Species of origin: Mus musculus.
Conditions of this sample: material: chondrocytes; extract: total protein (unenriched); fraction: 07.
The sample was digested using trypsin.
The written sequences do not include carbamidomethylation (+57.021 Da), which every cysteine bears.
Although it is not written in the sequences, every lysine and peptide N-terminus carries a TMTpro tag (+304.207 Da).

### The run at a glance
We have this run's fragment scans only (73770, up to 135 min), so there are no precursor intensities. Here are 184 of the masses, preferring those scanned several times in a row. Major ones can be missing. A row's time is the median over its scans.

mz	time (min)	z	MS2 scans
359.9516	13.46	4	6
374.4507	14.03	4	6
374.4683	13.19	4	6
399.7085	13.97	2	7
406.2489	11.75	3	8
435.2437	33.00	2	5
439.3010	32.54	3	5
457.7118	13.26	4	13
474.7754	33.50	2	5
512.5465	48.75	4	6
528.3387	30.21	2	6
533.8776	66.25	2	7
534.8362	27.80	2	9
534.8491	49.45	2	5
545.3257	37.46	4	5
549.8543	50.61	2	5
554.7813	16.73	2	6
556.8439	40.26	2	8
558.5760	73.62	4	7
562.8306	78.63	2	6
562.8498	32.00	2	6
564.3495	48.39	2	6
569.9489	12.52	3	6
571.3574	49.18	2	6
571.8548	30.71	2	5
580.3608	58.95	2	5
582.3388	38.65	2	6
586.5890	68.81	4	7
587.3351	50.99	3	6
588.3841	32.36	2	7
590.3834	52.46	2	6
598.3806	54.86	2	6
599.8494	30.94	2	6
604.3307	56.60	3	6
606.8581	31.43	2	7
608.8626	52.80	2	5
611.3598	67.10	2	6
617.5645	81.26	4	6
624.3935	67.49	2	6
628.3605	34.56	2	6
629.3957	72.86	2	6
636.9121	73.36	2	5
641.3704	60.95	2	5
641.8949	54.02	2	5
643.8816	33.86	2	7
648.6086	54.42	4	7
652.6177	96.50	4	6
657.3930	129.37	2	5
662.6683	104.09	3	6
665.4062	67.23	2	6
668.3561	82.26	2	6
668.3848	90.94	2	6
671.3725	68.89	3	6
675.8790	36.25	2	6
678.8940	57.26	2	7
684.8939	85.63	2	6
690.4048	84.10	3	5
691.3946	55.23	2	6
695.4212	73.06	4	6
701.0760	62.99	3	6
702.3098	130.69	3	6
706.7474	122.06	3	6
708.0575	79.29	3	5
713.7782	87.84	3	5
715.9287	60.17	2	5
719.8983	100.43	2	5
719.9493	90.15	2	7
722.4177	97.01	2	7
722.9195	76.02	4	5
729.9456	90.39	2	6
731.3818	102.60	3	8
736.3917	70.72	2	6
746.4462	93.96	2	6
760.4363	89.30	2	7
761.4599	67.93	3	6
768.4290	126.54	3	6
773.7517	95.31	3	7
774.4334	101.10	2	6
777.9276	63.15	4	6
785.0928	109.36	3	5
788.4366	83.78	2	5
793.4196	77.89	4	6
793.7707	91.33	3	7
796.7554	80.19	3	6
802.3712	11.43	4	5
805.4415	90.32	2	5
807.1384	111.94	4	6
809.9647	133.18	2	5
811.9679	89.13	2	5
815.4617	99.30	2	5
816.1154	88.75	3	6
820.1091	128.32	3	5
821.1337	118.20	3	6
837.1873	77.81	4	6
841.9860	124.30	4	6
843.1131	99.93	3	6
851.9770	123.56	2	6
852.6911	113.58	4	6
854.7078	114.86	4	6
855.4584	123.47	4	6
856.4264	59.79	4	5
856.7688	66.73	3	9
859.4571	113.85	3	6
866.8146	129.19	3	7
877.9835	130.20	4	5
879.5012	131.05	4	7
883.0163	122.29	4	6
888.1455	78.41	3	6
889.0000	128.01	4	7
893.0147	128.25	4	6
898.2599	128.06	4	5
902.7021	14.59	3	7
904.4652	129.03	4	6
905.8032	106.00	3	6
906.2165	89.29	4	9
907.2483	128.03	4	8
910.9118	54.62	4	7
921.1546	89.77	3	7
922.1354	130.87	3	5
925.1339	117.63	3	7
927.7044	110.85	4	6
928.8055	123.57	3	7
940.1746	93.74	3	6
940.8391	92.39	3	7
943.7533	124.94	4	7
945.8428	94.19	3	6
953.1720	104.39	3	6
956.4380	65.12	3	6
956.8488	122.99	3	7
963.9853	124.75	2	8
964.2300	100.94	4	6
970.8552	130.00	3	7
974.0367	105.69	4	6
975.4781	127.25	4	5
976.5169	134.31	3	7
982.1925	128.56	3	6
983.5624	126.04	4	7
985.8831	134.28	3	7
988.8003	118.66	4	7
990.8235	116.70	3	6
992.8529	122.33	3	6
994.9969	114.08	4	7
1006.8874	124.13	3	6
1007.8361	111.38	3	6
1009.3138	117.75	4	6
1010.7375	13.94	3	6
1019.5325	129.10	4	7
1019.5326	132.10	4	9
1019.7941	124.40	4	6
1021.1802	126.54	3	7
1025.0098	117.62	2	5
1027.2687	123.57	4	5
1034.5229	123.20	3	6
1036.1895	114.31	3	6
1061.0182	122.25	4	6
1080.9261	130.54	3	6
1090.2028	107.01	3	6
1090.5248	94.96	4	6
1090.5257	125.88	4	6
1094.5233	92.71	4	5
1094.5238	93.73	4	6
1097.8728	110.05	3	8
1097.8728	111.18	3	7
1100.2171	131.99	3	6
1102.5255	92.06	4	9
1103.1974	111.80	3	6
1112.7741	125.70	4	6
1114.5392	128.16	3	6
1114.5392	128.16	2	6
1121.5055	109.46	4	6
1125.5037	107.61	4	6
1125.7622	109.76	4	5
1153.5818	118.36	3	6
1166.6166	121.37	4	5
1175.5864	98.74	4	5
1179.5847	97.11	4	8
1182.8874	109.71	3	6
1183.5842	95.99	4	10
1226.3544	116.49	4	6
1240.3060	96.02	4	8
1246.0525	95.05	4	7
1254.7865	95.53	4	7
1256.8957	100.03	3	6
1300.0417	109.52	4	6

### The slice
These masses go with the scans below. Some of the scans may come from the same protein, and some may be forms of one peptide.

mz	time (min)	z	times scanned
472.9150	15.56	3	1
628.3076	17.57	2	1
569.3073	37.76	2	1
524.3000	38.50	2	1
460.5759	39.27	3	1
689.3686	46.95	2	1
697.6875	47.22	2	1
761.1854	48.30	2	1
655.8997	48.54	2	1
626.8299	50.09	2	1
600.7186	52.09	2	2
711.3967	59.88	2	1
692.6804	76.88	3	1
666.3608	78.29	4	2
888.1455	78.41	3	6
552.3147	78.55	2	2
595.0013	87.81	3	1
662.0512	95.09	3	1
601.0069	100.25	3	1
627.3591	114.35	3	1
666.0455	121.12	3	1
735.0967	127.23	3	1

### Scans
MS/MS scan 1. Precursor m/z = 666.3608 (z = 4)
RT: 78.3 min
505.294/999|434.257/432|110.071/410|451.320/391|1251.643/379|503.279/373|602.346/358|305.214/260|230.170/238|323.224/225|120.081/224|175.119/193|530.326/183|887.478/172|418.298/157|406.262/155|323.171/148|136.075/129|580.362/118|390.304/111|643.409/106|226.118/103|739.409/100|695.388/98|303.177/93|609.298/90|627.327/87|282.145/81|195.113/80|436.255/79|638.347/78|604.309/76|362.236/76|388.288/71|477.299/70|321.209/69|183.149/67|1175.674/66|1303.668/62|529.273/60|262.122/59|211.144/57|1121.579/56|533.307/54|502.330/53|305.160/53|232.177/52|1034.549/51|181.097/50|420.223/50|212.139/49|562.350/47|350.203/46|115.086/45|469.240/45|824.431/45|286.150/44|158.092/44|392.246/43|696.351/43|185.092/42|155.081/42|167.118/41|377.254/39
Assigned peaks:
451.320 y1
580.362 y2
695.388 y3
824.431 y4
1303.668 y9
434.257 b1
505.294 b2
602.346 b3
562.350 y2-H2O
406.262 a1
477.299 a2
282.145 internal PPS
323.171 internal QPP
420.223 internal PPQP
436.255 internal PPLQ
533.307 internal PPPLQ
604.309 internal PPQPPS
305.214 cleaved tag
Best match: EAPPPLQPPQPPSPTEDEK (0.90)
Source protein: Glucosidase 2 subunit beta (Prkcsh, O08795)

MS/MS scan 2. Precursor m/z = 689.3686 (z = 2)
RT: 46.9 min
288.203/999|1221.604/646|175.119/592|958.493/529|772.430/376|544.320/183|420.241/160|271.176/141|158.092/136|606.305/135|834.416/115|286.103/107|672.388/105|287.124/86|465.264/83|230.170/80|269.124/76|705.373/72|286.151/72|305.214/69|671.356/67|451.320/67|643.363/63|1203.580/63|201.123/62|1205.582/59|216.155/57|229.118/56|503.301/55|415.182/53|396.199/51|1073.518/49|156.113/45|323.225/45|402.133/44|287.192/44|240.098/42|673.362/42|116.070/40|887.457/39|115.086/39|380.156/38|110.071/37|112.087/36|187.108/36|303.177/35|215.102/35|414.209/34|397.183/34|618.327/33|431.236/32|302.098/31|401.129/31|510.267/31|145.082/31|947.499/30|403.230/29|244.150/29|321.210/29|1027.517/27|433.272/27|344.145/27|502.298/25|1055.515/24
Assigned peaks:
175.119 y1
303.177 y2
431.236 y3
544.320 y4
673.362 y5
772.430 y6
887.457 y7
958.493 y8
420.241 b1
606.305 b3
705.373 b4
834.416 b5
947.499 b6
158.092 y1-NH3
286.151 y2-NH3
414.209 y3-NH3
344.145 internal DVE
415.182 internal ADVE
112.087 immonium R-NH3
305.214 cleaved tag
Best match: N(deam)ADVELQQR (0.99)
Source protein: AP-2 complex subunit alpha-2 (Ap2a2, P17427) (or a close relative)

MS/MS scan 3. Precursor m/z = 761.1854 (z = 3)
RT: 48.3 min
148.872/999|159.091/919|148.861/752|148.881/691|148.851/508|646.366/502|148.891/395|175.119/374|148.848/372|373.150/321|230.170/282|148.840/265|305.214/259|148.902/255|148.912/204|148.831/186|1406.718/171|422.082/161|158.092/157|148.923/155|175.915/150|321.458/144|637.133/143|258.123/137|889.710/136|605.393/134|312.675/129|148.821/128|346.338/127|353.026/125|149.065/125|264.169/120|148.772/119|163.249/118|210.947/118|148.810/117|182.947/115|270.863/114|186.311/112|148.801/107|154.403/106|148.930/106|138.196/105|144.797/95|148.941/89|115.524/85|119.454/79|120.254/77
Assigned peaks: -
Best match: not identified

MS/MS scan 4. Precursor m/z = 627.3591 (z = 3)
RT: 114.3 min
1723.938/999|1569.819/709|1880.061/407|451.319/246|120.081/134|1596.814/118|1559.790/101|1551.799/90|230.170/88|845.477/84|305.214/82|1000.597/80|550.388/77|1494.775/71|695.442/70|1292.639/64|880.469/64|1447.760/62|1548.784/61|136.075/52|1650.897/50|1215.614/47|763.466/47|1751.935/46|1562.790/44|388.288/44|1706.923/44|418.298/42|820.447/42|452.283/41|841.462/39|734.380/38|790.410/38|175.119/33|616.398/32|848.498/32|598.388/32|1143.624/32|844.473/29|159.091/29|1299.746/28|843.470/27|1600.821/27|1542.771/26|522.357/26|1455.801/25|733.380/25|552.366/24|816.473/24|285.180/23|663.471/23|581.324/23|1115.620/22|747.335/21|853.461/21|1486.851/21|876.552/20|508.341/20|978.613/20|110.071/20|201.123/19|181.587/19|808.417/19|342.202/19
Assigned peaks:
451.319 y1
552.366 y2
816.473 y4
1000.597 y6
1115.620 y7
1299.746 y9
452.283 b1
581.324 b2
880.469 b5
1215.614 b8
1880.061 prec
120.081 immonium F
305.214 cleaved tag
Best match: FEALDLAELTK + a sodium ion in place of a proton (+21.982 Da) (site open) (0.40)
Source protein: FUN14 domain-containing protein 2 (Fundc2, Q9D6K8), if the peptide is right

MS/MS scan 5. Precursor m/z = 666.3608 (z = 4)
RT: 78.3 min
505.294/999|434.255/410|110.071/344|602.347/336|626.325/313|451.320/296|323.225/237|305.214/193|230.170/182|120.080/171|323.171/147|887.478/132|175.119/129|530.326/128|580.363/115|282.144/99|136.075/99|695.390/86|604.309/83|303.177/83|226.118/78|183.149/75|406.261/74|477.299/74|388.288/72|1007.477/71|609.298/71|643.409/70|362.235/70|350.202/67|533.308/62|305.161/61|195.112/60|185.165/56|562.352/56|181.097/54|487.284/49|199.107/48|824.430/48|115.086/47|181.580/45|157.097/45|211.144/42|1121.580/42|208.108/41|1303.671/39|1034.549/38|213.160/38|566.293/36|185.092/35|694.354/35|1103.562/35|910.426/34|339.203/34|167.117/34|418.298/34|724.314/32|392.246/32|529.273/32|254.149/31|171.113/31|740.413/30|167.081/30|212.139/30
Same precursor as scan 1 and at about the same time. The peaks in common include that scan's b1, b2, b3, y1, y2, y3, y4 and y9.
Assigned peaks:
451.320 y1
580.363 y2
695.390 y3
824.430 y4
1303.671 y9
434.255 b1
505.294 b2
602.347 b3
562.352 y2-H2O
487.284 b2-H2O
406.261 a1
477.299 a2
282.144 internal PPS
323.171 internal QPP
339.203 internal PLQ
533.308 internal PPPLQ
604.309 internal PPQPPS
305.214 cleaved tag
Best match: EAPPPLQPPQPPSPTEDEK (0.90)
Source protein: Glucosidase 2 subunit beta (Prkcsh, O08795)

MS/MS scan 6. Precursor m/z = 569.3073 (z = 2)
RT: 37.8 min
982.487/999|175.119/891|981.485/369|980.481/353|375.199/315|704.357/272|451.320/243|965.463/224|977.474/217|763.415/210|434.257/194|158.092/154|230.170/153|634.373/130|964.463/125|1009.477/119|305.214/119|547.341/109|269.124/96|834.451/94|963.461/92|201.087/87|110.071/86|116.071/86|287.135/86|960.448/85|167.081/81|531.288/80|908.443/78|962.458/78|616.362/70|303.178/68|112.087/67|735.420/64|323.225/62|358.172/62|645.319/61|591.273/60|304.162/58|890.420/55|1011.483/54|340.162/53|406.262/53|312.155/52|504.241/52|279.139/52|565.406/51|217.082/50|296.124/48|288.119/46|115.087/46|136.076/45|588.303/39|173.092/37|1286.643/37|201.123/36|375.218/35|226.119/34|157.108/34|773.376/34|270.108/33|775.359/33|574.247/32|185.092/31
Assigned peaks:
175.119 y1
304.162 y2
375.199 y3
504.241 y4
591.273 y5
704.357 y6
434.257 b1
547.341 b2
634.373 b3
763.415 b4
834.451 b5
157.108 y1-H2O
158.092 y1-NH3
287.135 y2-NH3
358.172 y3-NH3
574.247 y5-NH3
616.362 b3-H2O
406.262 a1
735.420 a4
270.108 internal SEA-H2O
288.119 internal SEA
112.087 immonium R-NH3
305.214 cleaved tag
Best match: ELSEAER (0.99)
Source protein: Cytoglobin (Cygb, Q9CX80) (or a close relative)

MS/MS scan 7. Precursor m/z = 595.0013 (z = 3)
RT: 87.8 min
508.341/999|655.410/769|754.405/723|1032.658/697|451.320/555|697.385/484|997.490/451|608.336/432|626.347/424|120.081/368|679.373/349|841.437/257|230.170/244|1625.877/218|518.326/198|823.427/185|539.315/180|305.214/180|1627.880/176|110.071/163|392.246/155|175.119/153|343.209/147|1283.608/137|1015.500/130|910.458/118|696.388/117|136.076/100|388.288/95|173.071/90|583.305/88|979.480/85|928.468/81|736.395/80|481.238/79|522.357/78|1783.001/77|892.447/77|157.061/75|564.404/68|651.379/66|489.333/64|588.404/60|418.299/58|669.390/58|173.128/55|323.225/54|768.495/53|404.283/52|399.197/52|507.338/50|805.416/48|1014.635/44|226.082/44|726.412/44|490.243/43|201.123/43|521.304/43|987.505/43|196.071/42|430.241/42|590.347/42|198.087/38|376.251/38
Assigned peaks:
451.320 y1
508.341 y2
655.410 y3
768.495 y4
392.246 b1
539.315 b2
626.347 b3
697.385 b4
754.405 b5
841.437 b6
928.468 b7
1015.500 b8
521.304 b2-H2O
608.336 b3-H2O
679.373 b4-H2O
736.395 b5-H2O
823.427 b6-H2O
910.458 b7-H2O
997.490 b8-H2O
669.390 a4
726.412 a5
987.505 a8
173.128 internal SL-CO
201.123 internal SL
120.081 immonium F
305.214 cleaved tag
Best match: SFSAGSSSLFGK (0.99)
Source protein: Nuclear pore complex protein Nup50 (Nup50, Q9JIH2)

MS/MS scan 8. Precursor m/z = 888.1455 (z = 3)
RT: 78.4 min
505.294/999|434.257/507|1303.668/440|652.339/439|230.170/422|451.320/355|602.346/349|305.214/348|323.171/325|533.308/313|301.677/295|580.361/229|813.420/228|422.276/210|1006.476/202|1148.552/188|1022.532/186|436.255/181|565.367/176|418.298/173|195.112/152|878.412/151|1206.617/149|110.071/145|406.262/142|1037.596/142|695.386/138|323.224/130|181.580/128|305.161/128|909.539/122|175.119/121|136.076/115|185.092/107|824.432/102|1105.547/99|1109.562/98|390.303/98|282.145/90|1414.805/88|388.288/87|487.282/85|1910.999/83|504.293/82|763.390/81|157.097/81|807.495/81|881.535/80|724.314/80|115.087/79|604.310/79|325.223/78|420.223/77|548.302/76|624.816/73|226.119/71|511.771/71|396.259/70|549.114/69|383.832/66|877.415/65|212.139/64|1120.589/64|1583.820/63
The same neutral mass as scan 1, in a different charge state and at about the same time. Recurring here: scan 1's b1, b2, b3, y1, y2, y3, y4 and y9.
Assigned peaks:
451.320 y1
580.361 y2
695.386 y3
824.432 y4
1022.532 y6
511.771 y6++
1109.562 y7
1206.617 y8
1303.668 y9
652.339 y9++
813.420 y12++
434.257 b1
505.294 b2
602.346 b3
909.539 b6
1037.596 b7
487.282 b2-H2O
406.262 a1
881.535 a6
157.097 internal PS-CO
185.092 internal PS
195.112 internal PP
226.119 internal QP
282.145 internal PPS
323.171 internal QPP
420.223 internal PPQP
436.255 internal PPLQ
533.308 internal PPPLQ
604.310 internal PPQPPS
305.214 cleaved tag
Best match: EAPPPLQPPQPPSPTEDEK (0.99)
Source protein: Glucosidase 2 subunit beta (Prkcsh, O08795)

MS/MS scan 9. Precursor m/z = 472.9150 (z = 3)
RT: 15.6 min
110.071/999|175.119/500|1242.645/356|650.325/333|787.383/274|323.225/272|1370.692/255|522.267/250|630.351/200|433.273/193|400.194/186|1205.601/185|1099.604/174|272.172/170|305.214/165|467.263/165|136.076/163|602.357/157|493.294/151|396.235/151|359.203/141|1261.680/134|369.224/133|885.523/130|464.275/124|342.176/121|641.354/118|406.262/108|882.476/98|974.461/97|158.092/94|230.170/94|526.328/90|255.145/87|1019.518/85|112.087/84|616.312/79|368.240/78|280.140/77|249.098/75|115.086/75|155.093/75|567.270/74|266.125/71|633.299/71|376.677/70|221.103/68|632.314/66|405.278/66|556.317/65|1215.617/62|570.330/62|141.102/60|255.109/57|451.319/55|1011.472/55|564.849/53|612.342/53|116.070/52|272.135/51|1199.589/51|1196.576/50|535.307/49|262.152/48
Assigned peaks:
175.119 y1
262.152 y2
359.203 y3
522.267 y4
650.325 y5
787.383 y6
1011.472 y8
406.262 b1
493.294 b2
630.351 b3
158.092 y1-NH3
342.176 y3-NH3
632.314 y5-H2O
633.299 y5-NH3
612.342 b3-H2O
602.357 a3
266.125 internal HQ
110.071 immonium H
112.087 immonium R-NH3
136.076 immonium Y
305.214 cleaved tag
Best match: TSHHQYPSR (0.99)
Source protein: Androgen-induced gene 1 protein (Aig1, Q9D8B1)

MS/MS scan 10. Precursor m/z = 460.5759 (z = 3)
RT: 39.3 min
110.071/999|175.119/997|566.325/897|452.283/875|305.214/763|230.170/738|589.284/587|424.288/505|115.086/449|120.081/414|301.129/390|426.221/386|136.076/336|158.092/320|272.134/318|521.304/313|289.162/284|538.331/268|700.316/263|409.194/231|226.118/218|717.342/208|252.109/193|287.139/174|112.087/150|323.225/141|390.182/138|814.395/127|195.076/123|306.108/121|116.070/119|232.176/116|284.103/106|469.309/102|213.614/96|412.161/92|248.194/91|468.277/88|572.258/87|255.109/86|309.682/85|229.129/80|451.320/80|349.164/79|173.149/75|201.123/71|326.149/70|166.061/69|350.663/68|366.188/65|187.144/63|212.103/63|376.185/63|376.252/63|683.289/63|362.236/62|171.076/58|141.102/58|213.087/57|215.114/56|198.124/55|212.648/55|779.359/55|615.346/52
Assigned peaks:
175.119 y1
289.162 y2
426.221 y3
213.614 y3++
589.284 y4
717.342 y5
814.395 y6
452.283 b1
566.325 b2
158.092 y1-NH3
272.134 y2-NH3
409.194 y3-NH3
572.258 y4-NH3
700.316 y5-NH3
350.663 y5-NH3++
424.288 a1
538.331 a2
198.124 internal PQ-CO
212.103 internal NP
226.118 internal PQ
252.109 internal HN
301.129 internal YH
110.071 immonium H
112.087 immonium R-NH3
120.081 immonium F
136.076 immonium Y
305.214 cleaved tag
Best match: FNPQYHNR (0.99)
Source protein: SPATS2-like protein (Spats2l, Q91WJ7)

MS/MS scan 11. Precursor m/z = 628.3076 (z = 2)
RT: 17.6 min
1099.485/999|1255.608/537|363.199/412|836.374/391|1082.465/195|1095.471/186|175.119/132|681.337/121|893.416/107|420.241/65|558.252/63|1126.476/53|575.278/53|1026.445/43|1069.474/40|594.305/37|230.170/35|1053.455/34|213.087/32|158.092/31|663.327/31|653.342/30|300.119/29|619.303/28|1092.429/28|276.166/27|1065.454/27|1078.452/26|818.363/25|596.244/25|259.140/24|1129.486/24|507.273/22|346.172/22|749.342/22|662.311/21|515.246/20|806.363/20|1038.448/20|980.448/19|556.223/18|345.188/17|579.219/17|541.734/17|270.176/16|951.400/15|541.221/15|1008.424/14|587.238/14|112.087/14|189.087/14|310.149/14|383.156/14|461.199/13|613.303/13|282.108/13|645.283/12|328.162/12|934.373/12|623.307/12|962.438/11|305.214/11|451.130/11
Assigned peaks:
175.119 y1
276.166 y2
363.199 y3
575.278 y5
662.311 y6
749.342 y7
836.374 y8
420.241 b1
507.273 b2
594.305 b3
681.337 b4
893.416 b6
980.448 b7
158.092 y1-NH3
259.140 y2-NH3
345.188 y3-H2O
346.172 y3-NH3
461.199 y4-NH3
558.252 y5-NH3
645.283 y6-NH3
818.363 y8-H2O
663.327 b4-H2O
962.438 b7-H2O
653.342 a4
619.303 prec-H2O++
1255.608 prec
282.108 internal SPD-H2O
300.119 internal SPD
112.087 immonium R-NH3
305.214 cleaved tag
Best match: DSSSPDSTR (0.99)
Source protein: SPATS2-like protein (Spats2l, Q91WJ7)

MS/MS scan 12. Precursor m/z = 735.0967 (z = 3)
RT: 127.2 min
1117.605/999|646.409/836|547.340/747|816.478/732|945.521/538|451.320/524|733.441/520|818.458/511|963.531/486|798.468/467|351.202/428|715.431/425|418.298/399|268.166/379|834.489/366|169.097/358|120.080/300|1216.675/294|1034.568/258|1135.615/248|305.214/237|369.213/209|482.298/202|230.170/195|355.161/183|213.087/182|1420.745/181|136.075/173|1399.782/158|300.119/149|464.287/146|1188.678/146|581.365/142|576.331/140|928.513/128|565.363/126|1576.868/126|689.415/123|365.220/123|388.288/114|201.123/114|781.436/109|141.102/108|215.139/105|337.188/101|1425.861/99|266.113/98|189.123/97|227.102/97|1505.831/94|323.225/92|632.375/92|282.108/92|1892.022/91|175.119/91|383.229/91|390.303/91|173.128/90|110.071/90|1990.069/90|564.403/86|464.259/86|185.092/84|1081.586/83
Assigned peaks:
189.123 y2
418.298 b1
547.340 b2
646.409 b3
733.441 b4
834.489 b5
963.531 b6
1034.568 b7
1135.615 b8
715.431 b4-H2O
816.478 b5-H2O
945.521 b6-H2O
1117.605 b8-H2O
1216.675 b9-H2O
390.303 a1
141.102 internal PA-CO
169.097 internal PA
173.128 internal TV-CO
201.123 internal TV
215.139 internal TL
268.166 internal VPA
369.213 internal PAVT
482.298 internal PAVTL
581.365 internal PAVTLV
305.214 cleaved tag
Best match: IEVSTEATVLSVPAVTLVA (0.99)
Source protein: SPATS2-like protein (Spats2l, Q91WJ7)

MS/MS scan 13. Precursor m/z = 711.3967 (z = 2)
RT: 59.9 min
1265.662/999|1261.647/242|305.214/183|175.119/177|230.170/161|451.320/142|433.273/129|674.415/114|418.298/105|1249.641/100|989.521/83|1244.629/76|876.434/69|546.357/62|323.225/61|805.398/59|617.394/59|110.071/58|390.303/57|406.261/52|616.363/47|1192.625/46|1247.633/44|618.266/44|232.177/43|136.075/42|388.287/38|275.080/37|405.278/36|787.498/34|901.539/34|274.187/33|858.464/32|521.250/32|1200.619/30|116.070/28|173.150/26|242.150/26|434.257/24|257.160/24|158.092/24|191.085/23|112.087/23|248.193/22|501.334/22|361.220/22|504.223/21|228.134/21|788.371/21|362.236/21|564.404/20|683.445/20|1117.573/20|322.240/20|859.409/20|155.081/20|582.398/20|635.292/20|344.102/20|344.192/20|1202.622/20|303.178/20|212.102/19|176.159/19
Assigned peaks:
175.119 y1
274.187 y2
361.220 y3
521.250 y4
635.292 y5
805.398 y7
876.434 y8
989.521 y9
433.273 b1
546.357 b2
617.394 b3
674.415 b4
787.498 b5
901.539 b6
158.092 y1-NH3
257.160 y2-NH3
344.192 y3-NH3
504.223 y4-NH3
618.266 y5-NH3
788.371 y7-NH3
859.409 y8-NH3
405.278 a1
242.150 internal LAG
112.087 immonium R-NH3
305.214 cleaved tag
Best match: QLAGLNCSVR (0.99)
Source protein: Nuclear pore complex protein Nup50 (Nup50, Q9JIH2)

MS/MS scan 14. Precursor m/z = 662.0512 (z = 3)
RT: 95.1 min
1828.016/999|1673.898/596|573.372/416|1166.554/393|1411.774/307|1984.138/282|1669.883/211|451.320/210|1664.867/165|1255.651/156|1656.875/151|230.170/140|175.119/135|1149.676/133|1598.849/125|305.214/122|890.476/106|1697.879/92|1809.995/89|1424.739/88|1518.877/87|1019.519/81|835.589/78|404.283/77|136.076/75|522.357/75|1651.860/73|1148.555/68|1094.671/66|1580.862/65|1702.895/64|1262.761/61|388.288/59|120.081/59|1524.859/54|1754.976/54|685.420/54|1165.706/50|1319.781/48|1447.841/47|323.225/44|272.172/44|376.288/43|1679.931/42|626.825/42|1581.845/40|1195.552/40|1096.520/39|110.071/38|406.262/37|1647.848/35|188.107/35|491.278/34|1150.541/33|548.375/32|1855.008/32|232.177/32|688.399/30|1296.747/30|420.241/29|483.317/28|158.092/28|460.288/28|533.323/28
Assigned peaks:
175.119 y1
460.288 y4
573.372 y5
688.399 y6
890.476 y8
1019.519 y9
1148.555 y10
1580.862 y11
404.283 b1
483.317 b3++
1094.671 b4
1165.706 b5
1296.747 b6
1411.774 b7
1524.859 b8
158.092 y1-NH3
376.288 a1
1984.138 prec
305.214 cleaved tag
Best match: VKEEAMDILTAR (0.99)
Source protein: SPATS2-like protein (Spats2l, Q91WJ7)

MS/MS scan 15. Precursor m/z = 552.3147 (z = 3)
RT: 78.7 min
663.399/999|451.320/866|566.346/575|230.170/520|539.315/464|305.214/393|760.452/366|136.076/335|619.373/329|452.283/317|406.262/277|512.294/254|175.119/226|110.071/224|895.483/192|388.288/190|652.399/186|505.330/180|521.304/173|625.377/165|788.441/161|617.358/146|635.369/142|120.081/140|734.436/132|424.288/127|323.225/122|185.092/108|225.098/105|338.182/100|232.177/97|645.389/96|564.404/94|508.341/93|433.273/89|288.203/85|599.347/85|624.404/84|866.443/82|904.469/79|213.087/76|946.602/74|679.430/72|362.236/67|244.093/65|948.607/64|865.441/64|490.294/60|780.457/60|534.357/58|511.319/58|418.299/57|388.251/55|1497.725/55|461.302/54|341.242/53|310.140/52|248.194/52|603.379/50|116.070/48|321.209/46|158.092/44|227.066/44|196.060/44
Assigned peaks:
451.320 y1
566.346 y2
663.399 y3
760.452 y4
452.283 b1
539.315 b2
652.399 b3
780.457 b4
895.483 b5
645.389 y3-H2O
521.304 b2-H2O
424.288 a1
511.319 a2
624.404 a3
185.092 internal DP-CO
213.087 internal DP
244.093 internal QD
310.140 internal DPP
120.081 immonium F
305.214 cleaved tag
Best match: FSLQDPPN(deam)K (0.99)
Source protein: UDP-glucose 6-dehydrogenase (Ugdh, O70475)

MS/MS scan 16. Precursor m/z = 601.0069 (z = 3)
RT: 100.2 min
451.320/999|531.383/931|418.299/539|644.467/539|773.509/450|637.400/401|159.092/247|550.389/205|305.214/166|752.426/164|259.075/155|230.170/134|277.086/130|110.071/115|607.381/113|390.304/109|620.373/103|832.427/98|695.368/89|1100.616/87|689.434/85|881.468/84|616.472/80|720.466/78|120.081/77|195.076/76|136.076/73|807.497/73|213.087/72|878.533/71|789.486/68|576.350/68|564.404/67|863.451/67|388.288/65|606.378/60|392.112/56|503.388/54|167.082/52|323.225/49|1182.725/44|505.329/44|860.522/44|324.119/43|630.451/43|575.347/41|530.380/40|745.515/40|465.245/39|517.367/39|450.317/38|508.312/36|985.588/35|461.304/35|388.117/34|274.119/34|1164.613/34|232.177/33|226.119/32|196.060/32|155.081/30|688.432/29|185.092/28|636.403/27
Assigned peaks:
451.320 y1
637.400 y2
752.426 y3
881.468 y4
418.299 b1
531.383 b2
644.467 b3
773.509 b4
1164.613 b7
620.373 y2-NH3
863.451 y4-H2O
985.588 b6-CH4SO
1100.616 b7-CH4SO
390.304 a1
503.388 a2
616.472 a3
745.515 a4
259.075 internal EM(ox)-H2O
277.086 internal EM(ox)
392.112 internal M(ox)ED
159.092 immonium W
305.214 cleaved tag
Best match: LLIEM(ox)EDWK (0.99)
Source protein: Fibrinogen beta chain (Fgb, Q8K0E8)

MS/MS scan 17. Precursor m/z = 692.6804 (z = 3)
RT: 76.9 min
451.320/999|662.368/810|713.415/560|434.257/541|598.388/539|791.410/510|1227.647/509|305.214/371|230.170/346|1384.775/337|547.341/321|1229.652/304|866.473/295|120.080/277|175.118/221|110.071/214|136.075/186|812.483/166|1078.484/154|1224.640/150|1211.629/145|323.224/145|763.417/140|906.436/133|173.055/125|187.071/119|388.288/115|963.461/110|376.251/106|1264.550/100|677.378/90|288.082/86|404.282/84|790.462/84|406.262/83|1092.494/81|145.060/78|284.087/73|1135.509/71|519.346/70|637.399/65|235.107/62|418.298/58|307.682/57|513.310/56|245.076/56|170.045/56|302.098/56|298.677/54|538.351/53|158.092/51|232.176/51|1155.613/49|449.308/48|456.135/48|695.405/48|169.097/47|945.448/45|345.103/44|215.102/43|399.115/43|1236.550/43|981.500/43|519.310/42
Assigned peaks:
451.320 y1
598.388 y2
713.415 y3
812.483 y4
434.257 b1
547.341 b2
662.368 b3
791.410 b4
906.436 b5
963.461 b6
1078.484 b7
1135.509 b8
1264.550 b9
695.405 y3-H2O
945.448 b6-H2O
406.262 a1
519.346 a2
763.417 a4
1236.550 a9
145.060 internal N(deam)G-CO
173.055 internal N(deam)G
187.071 internal GE
215.102 internal VD
245.076 internal DE
284.087 internal EN(deam)G-H2O
288.082 internal N(deam)GD
302.098 internal EN(deam)G
345.103 internal N(deam)GDG
120.080 immonium F
305.214 cleaved tag
Best match: ELDEN(deam)GDGEVDFK (0.99)
Source protein: Protein S100-A1 (S100a1, P56565)

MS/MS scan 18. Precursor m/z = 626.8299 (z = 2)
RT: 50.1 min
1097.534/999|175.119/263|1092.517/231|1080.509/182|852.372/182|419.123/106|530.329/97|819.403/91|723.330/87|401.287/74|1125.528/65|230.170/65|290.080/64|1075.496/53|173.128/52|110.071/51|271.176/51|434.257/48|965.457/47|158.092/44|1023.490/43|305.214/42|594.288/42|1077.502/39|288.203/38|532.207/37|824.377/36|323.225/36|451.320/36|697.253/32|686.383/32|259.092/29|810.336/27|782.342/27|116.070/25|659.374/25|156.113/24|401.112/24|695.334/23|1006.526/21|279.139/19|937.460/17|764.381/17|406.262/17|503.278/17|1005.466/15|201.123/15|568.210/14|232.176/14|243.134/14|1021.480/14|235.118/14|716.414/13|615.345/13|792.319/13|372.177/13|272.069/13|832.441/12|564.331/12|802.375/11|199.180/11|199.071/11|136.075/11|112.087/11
Assigned peaks:
175.119 y1
288.203 y2
401.287 y3
530.329 y4
659.374 y5
819.403 y6
434.257 b1
594.288 b2
723.330 b3
852.372 b4
965.457 b5
158.092 y1-NH3
271.176 y2-NH3
802.375 y6-NH3
406.262 a1
695.334 a3
824.377 a4
937.460 a5
372.177 internal EEI
401.112 internal CEE-H2O
419.123 internal CEE
532.207 internal CEEI
112.087 immonium R-NH3
305.214 cleaved tag
Best match: ECEEIIR (0.99)
Source protein: Fibrinogen beta chain (Fgb, Q8K0E8)

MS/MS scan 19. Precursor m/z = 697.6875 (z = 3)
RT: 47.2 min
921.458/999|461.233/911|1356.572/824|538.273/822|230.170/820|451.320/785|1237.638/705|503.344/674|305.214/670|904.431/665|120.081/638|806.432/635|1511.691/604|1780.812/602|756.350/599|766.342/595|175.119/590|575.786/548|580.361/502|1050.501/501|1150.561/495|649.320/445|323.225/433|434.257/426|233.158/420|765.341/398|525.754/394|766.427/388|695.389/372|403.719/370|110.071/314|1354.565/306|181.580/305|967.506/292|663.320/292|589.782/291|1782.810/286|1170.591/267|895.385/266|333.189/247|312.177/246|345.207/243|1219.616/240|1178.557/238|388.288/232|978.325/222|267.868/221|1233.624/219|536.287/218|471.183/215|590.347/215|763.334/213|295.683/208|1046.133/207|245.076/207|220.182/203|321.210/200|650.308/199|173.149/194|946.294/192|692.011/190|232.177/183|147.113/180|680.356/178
Assigned peaks:
451.320 y1
580.361 y2
695.389 y3
766.427 y4
1170.591 y7
434.257 b1
295.683 b2++
806.432 b4
403.719 b4++
921.458 b5
461.233 b5++
1050.501 b6
525.754 b6++
1178.557 b7
589.782 b7++
663.320 b8++
1511.691 b10
756.350 b10++
904.431 b5-NH3
1150.561 a7
692.011 prec-NH3+++
245.076 internal DE
120.081 immonium F
305.214 cleaved tag
Best match: ERTDDEQFADEK (0.99)
Source protein: Calcium-binding protein 39-like (Cab39l, Q9DB16)

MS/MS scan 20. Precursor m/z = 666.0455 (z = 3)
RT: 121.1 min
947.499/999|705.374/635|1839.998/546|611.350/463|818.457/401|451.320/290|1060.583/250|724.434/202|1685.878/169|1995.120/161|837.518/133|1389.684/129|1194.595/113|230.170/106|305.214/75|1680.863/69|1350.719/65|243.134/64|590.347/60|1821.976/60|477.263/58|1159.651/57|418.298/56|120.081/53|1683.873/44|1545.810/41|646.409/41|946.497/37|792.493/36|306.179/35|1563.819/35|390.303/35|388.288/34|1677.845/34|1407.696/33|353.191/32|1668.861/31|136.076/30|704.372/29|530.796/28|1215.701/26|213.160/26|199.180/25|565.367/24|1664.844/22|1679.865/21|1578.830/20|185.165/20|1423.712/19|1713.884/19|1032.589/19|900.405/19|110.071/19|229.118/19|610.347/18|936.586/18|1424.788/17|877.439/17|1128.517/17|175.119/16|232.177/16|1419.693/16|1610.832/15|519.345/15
Assigned peaks: -
Best match: no peptide assigned

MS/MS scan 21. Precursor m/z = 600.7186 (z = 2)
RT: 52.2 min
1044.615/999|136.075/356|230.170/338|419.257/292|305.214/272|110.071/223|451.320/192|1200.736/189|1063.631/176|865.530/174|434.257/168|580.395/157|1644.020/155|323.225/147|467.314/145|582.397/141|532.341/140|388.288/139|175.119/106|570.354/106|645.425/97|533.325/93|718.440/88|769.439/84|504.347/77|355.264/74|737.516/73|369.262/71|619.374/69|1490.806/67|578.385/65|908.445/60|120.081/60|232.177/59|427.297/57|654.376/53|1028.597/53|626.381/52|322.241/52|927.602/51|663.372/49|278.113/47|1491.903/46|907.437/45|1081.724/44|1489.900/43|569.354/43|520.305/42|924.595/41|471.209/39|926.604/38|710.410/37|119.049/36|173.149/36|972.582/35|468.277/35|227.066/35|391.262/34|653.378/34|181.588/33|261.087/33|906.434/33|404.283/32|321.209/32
Assigned peaks: -
Best match: not identified

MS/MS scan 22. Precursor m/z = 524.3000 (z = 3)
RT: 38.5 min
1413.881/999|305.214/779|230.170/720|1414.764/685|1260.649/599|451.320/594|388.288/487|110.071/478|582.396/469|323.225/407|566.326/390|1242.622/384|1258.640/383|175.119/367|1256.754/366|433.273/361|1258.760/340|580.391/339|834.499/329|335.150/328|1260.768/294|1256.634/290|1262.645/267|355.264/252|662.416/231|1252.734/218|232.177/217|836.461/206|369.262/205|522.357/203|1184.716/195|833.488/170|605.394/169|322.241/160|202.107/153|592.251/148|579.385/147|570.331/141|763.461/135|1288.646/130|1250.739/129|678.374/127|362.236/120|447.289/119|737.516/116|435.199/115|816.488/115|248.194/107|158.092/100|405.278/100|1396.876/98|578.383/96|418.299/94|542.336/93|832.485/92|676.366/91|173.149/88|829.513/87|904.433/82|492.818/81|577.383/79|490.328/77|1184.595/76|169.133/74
Assigned peaks:
175.119 y1
335.150 y2
592.251 y5
737.516 b1
369.262 b1++
490.328 b3++
158.092 y1-NH3
305.214 cleaved tag
Best match: KLEEAGCR (0.30); or LKEQECR (0.10)
The fragments do not clearly separate these candidates.
Source protein: Ninein-like protein (Ninl, Q6ZQ12), if the peptide is right
Looks chimeric with: KATGPGK/3 at m/z 524.34, with y1 451.320, y3 605.394, y4 662.416, y5 763.461, y6 834.499

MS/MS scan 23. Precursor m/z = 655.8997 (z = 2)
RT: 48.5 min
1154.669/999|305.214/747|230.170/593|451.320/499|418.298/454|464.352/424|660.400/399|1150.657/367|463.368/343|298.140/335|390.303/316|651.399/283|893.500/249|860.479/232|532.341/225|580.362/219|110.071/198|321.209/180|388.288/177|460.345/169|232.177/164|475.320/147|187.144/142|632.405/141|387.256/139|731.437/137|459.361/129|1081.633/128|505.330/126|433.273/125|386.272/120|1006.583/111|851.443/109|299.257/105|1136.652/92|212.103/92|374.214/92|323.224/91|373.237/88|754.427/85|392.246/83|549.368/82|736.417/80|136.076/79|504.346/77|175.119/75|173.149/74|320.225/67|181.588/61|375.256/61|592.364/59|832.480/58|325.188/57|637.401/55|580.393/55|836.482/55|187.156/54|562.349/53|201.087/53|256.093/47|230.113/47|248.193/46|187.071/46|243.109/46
Assigned peaks:
451.320 y1
580.362 y2
651.399 y3
836.482 y5
893.500 y6
418.298 b1
475.320 b2
532.341 b3
660.400 b4
731.437 b5
860.479 b6
562.349 y2-H2O
390.303 a1
504.346 a3
632.405 a4
832.480 a6
243.109 internal GGQ
305.214 cleaved tag
Best match: LGGQAEK (0.99)
Source protein: Liprin-alpha 1 (Ppfia1, B8QI33)

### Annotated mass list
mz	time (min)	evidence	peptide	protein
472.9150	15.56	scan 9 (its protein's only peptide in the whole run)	TSHHQYPSR	Aig1 (rests on one peptide)
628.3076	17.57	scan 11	DSSSPDSTR	Spats2l
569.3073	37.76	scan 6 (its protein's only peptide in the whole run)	ELSEAER	Cygb (or a close relative) (rests on one peptide)
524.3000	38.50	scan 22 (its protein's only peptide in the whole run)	KLEEAGCR (only a guess)	Ninl, if the peptide is right (rests on one peptide)
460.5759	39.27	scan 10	FNPQYHNR	Spats2l
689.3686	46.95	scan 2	N(deam)ADVELQQR	Ap2a2 (or a close relative)
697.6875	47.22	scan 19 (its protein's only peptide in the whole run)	ERTDDEQFADEK	Cab39l (rests on one peptide)
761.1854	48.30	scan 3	unknown	-
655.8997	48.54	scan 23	LGGQAEK	Ppfia1
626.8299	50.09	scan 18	ECEEIIR	Fgb
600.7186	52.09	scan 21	unknown	-
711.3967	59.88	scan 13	QLAGLNCSVR	Nup50
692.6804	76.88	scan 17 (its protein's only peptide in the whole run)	ELDEN(deam)GDGEVDFK	S100a1 (rests on one peptide)
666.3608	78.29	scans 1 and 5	EAPPPLQPPQPPSPTEDEK	Prkcsh
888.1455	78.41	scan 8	EAPPPLQPPQPPSPTEDEK	Prkcsh
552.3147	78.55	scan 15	FSLQDPPN(deam)K	Ugdh
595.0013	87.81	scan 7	SFSAGSSSLFGK	Nup50
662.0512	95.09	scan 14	VKEEAMDILTAR	Spats2l
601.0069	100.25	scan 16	LLIEM(ox)EDWK	Fgb
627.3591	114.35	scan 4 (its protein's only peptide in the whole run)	FEALDLAELTK with a sodium ion in place of a proton (+21.982 Da) (unlocalised) (only a guess)	Fundc2, if the peptide is right (rests on one peptide)
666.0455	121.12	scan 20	unknown	-
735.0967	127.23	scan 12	IEVSTEATVLSVPAVTLVA	Spats2l

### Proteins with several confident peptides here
- Scans 7 and 13: 2 peptides of Nuclear pore complex protein Nup50 (Nup50, Q9JIH2). These scans cover residues 158-167 and 292-303 of its 466 residues.
- Scans 10, 11, 12 and 14: 4 peptides of SPATS2-like protein (Spats2l, Q91WJ7). These scans cover residues 114-122, 278-289, 438-445 and 540-558 of its 558 residues.
- Scans 16 and 18: 2 peptides of Fibrinogen beta chain (Fgb, Q8K0E8). These scans cover residues 230-236 and 330-338 of its 481 residues.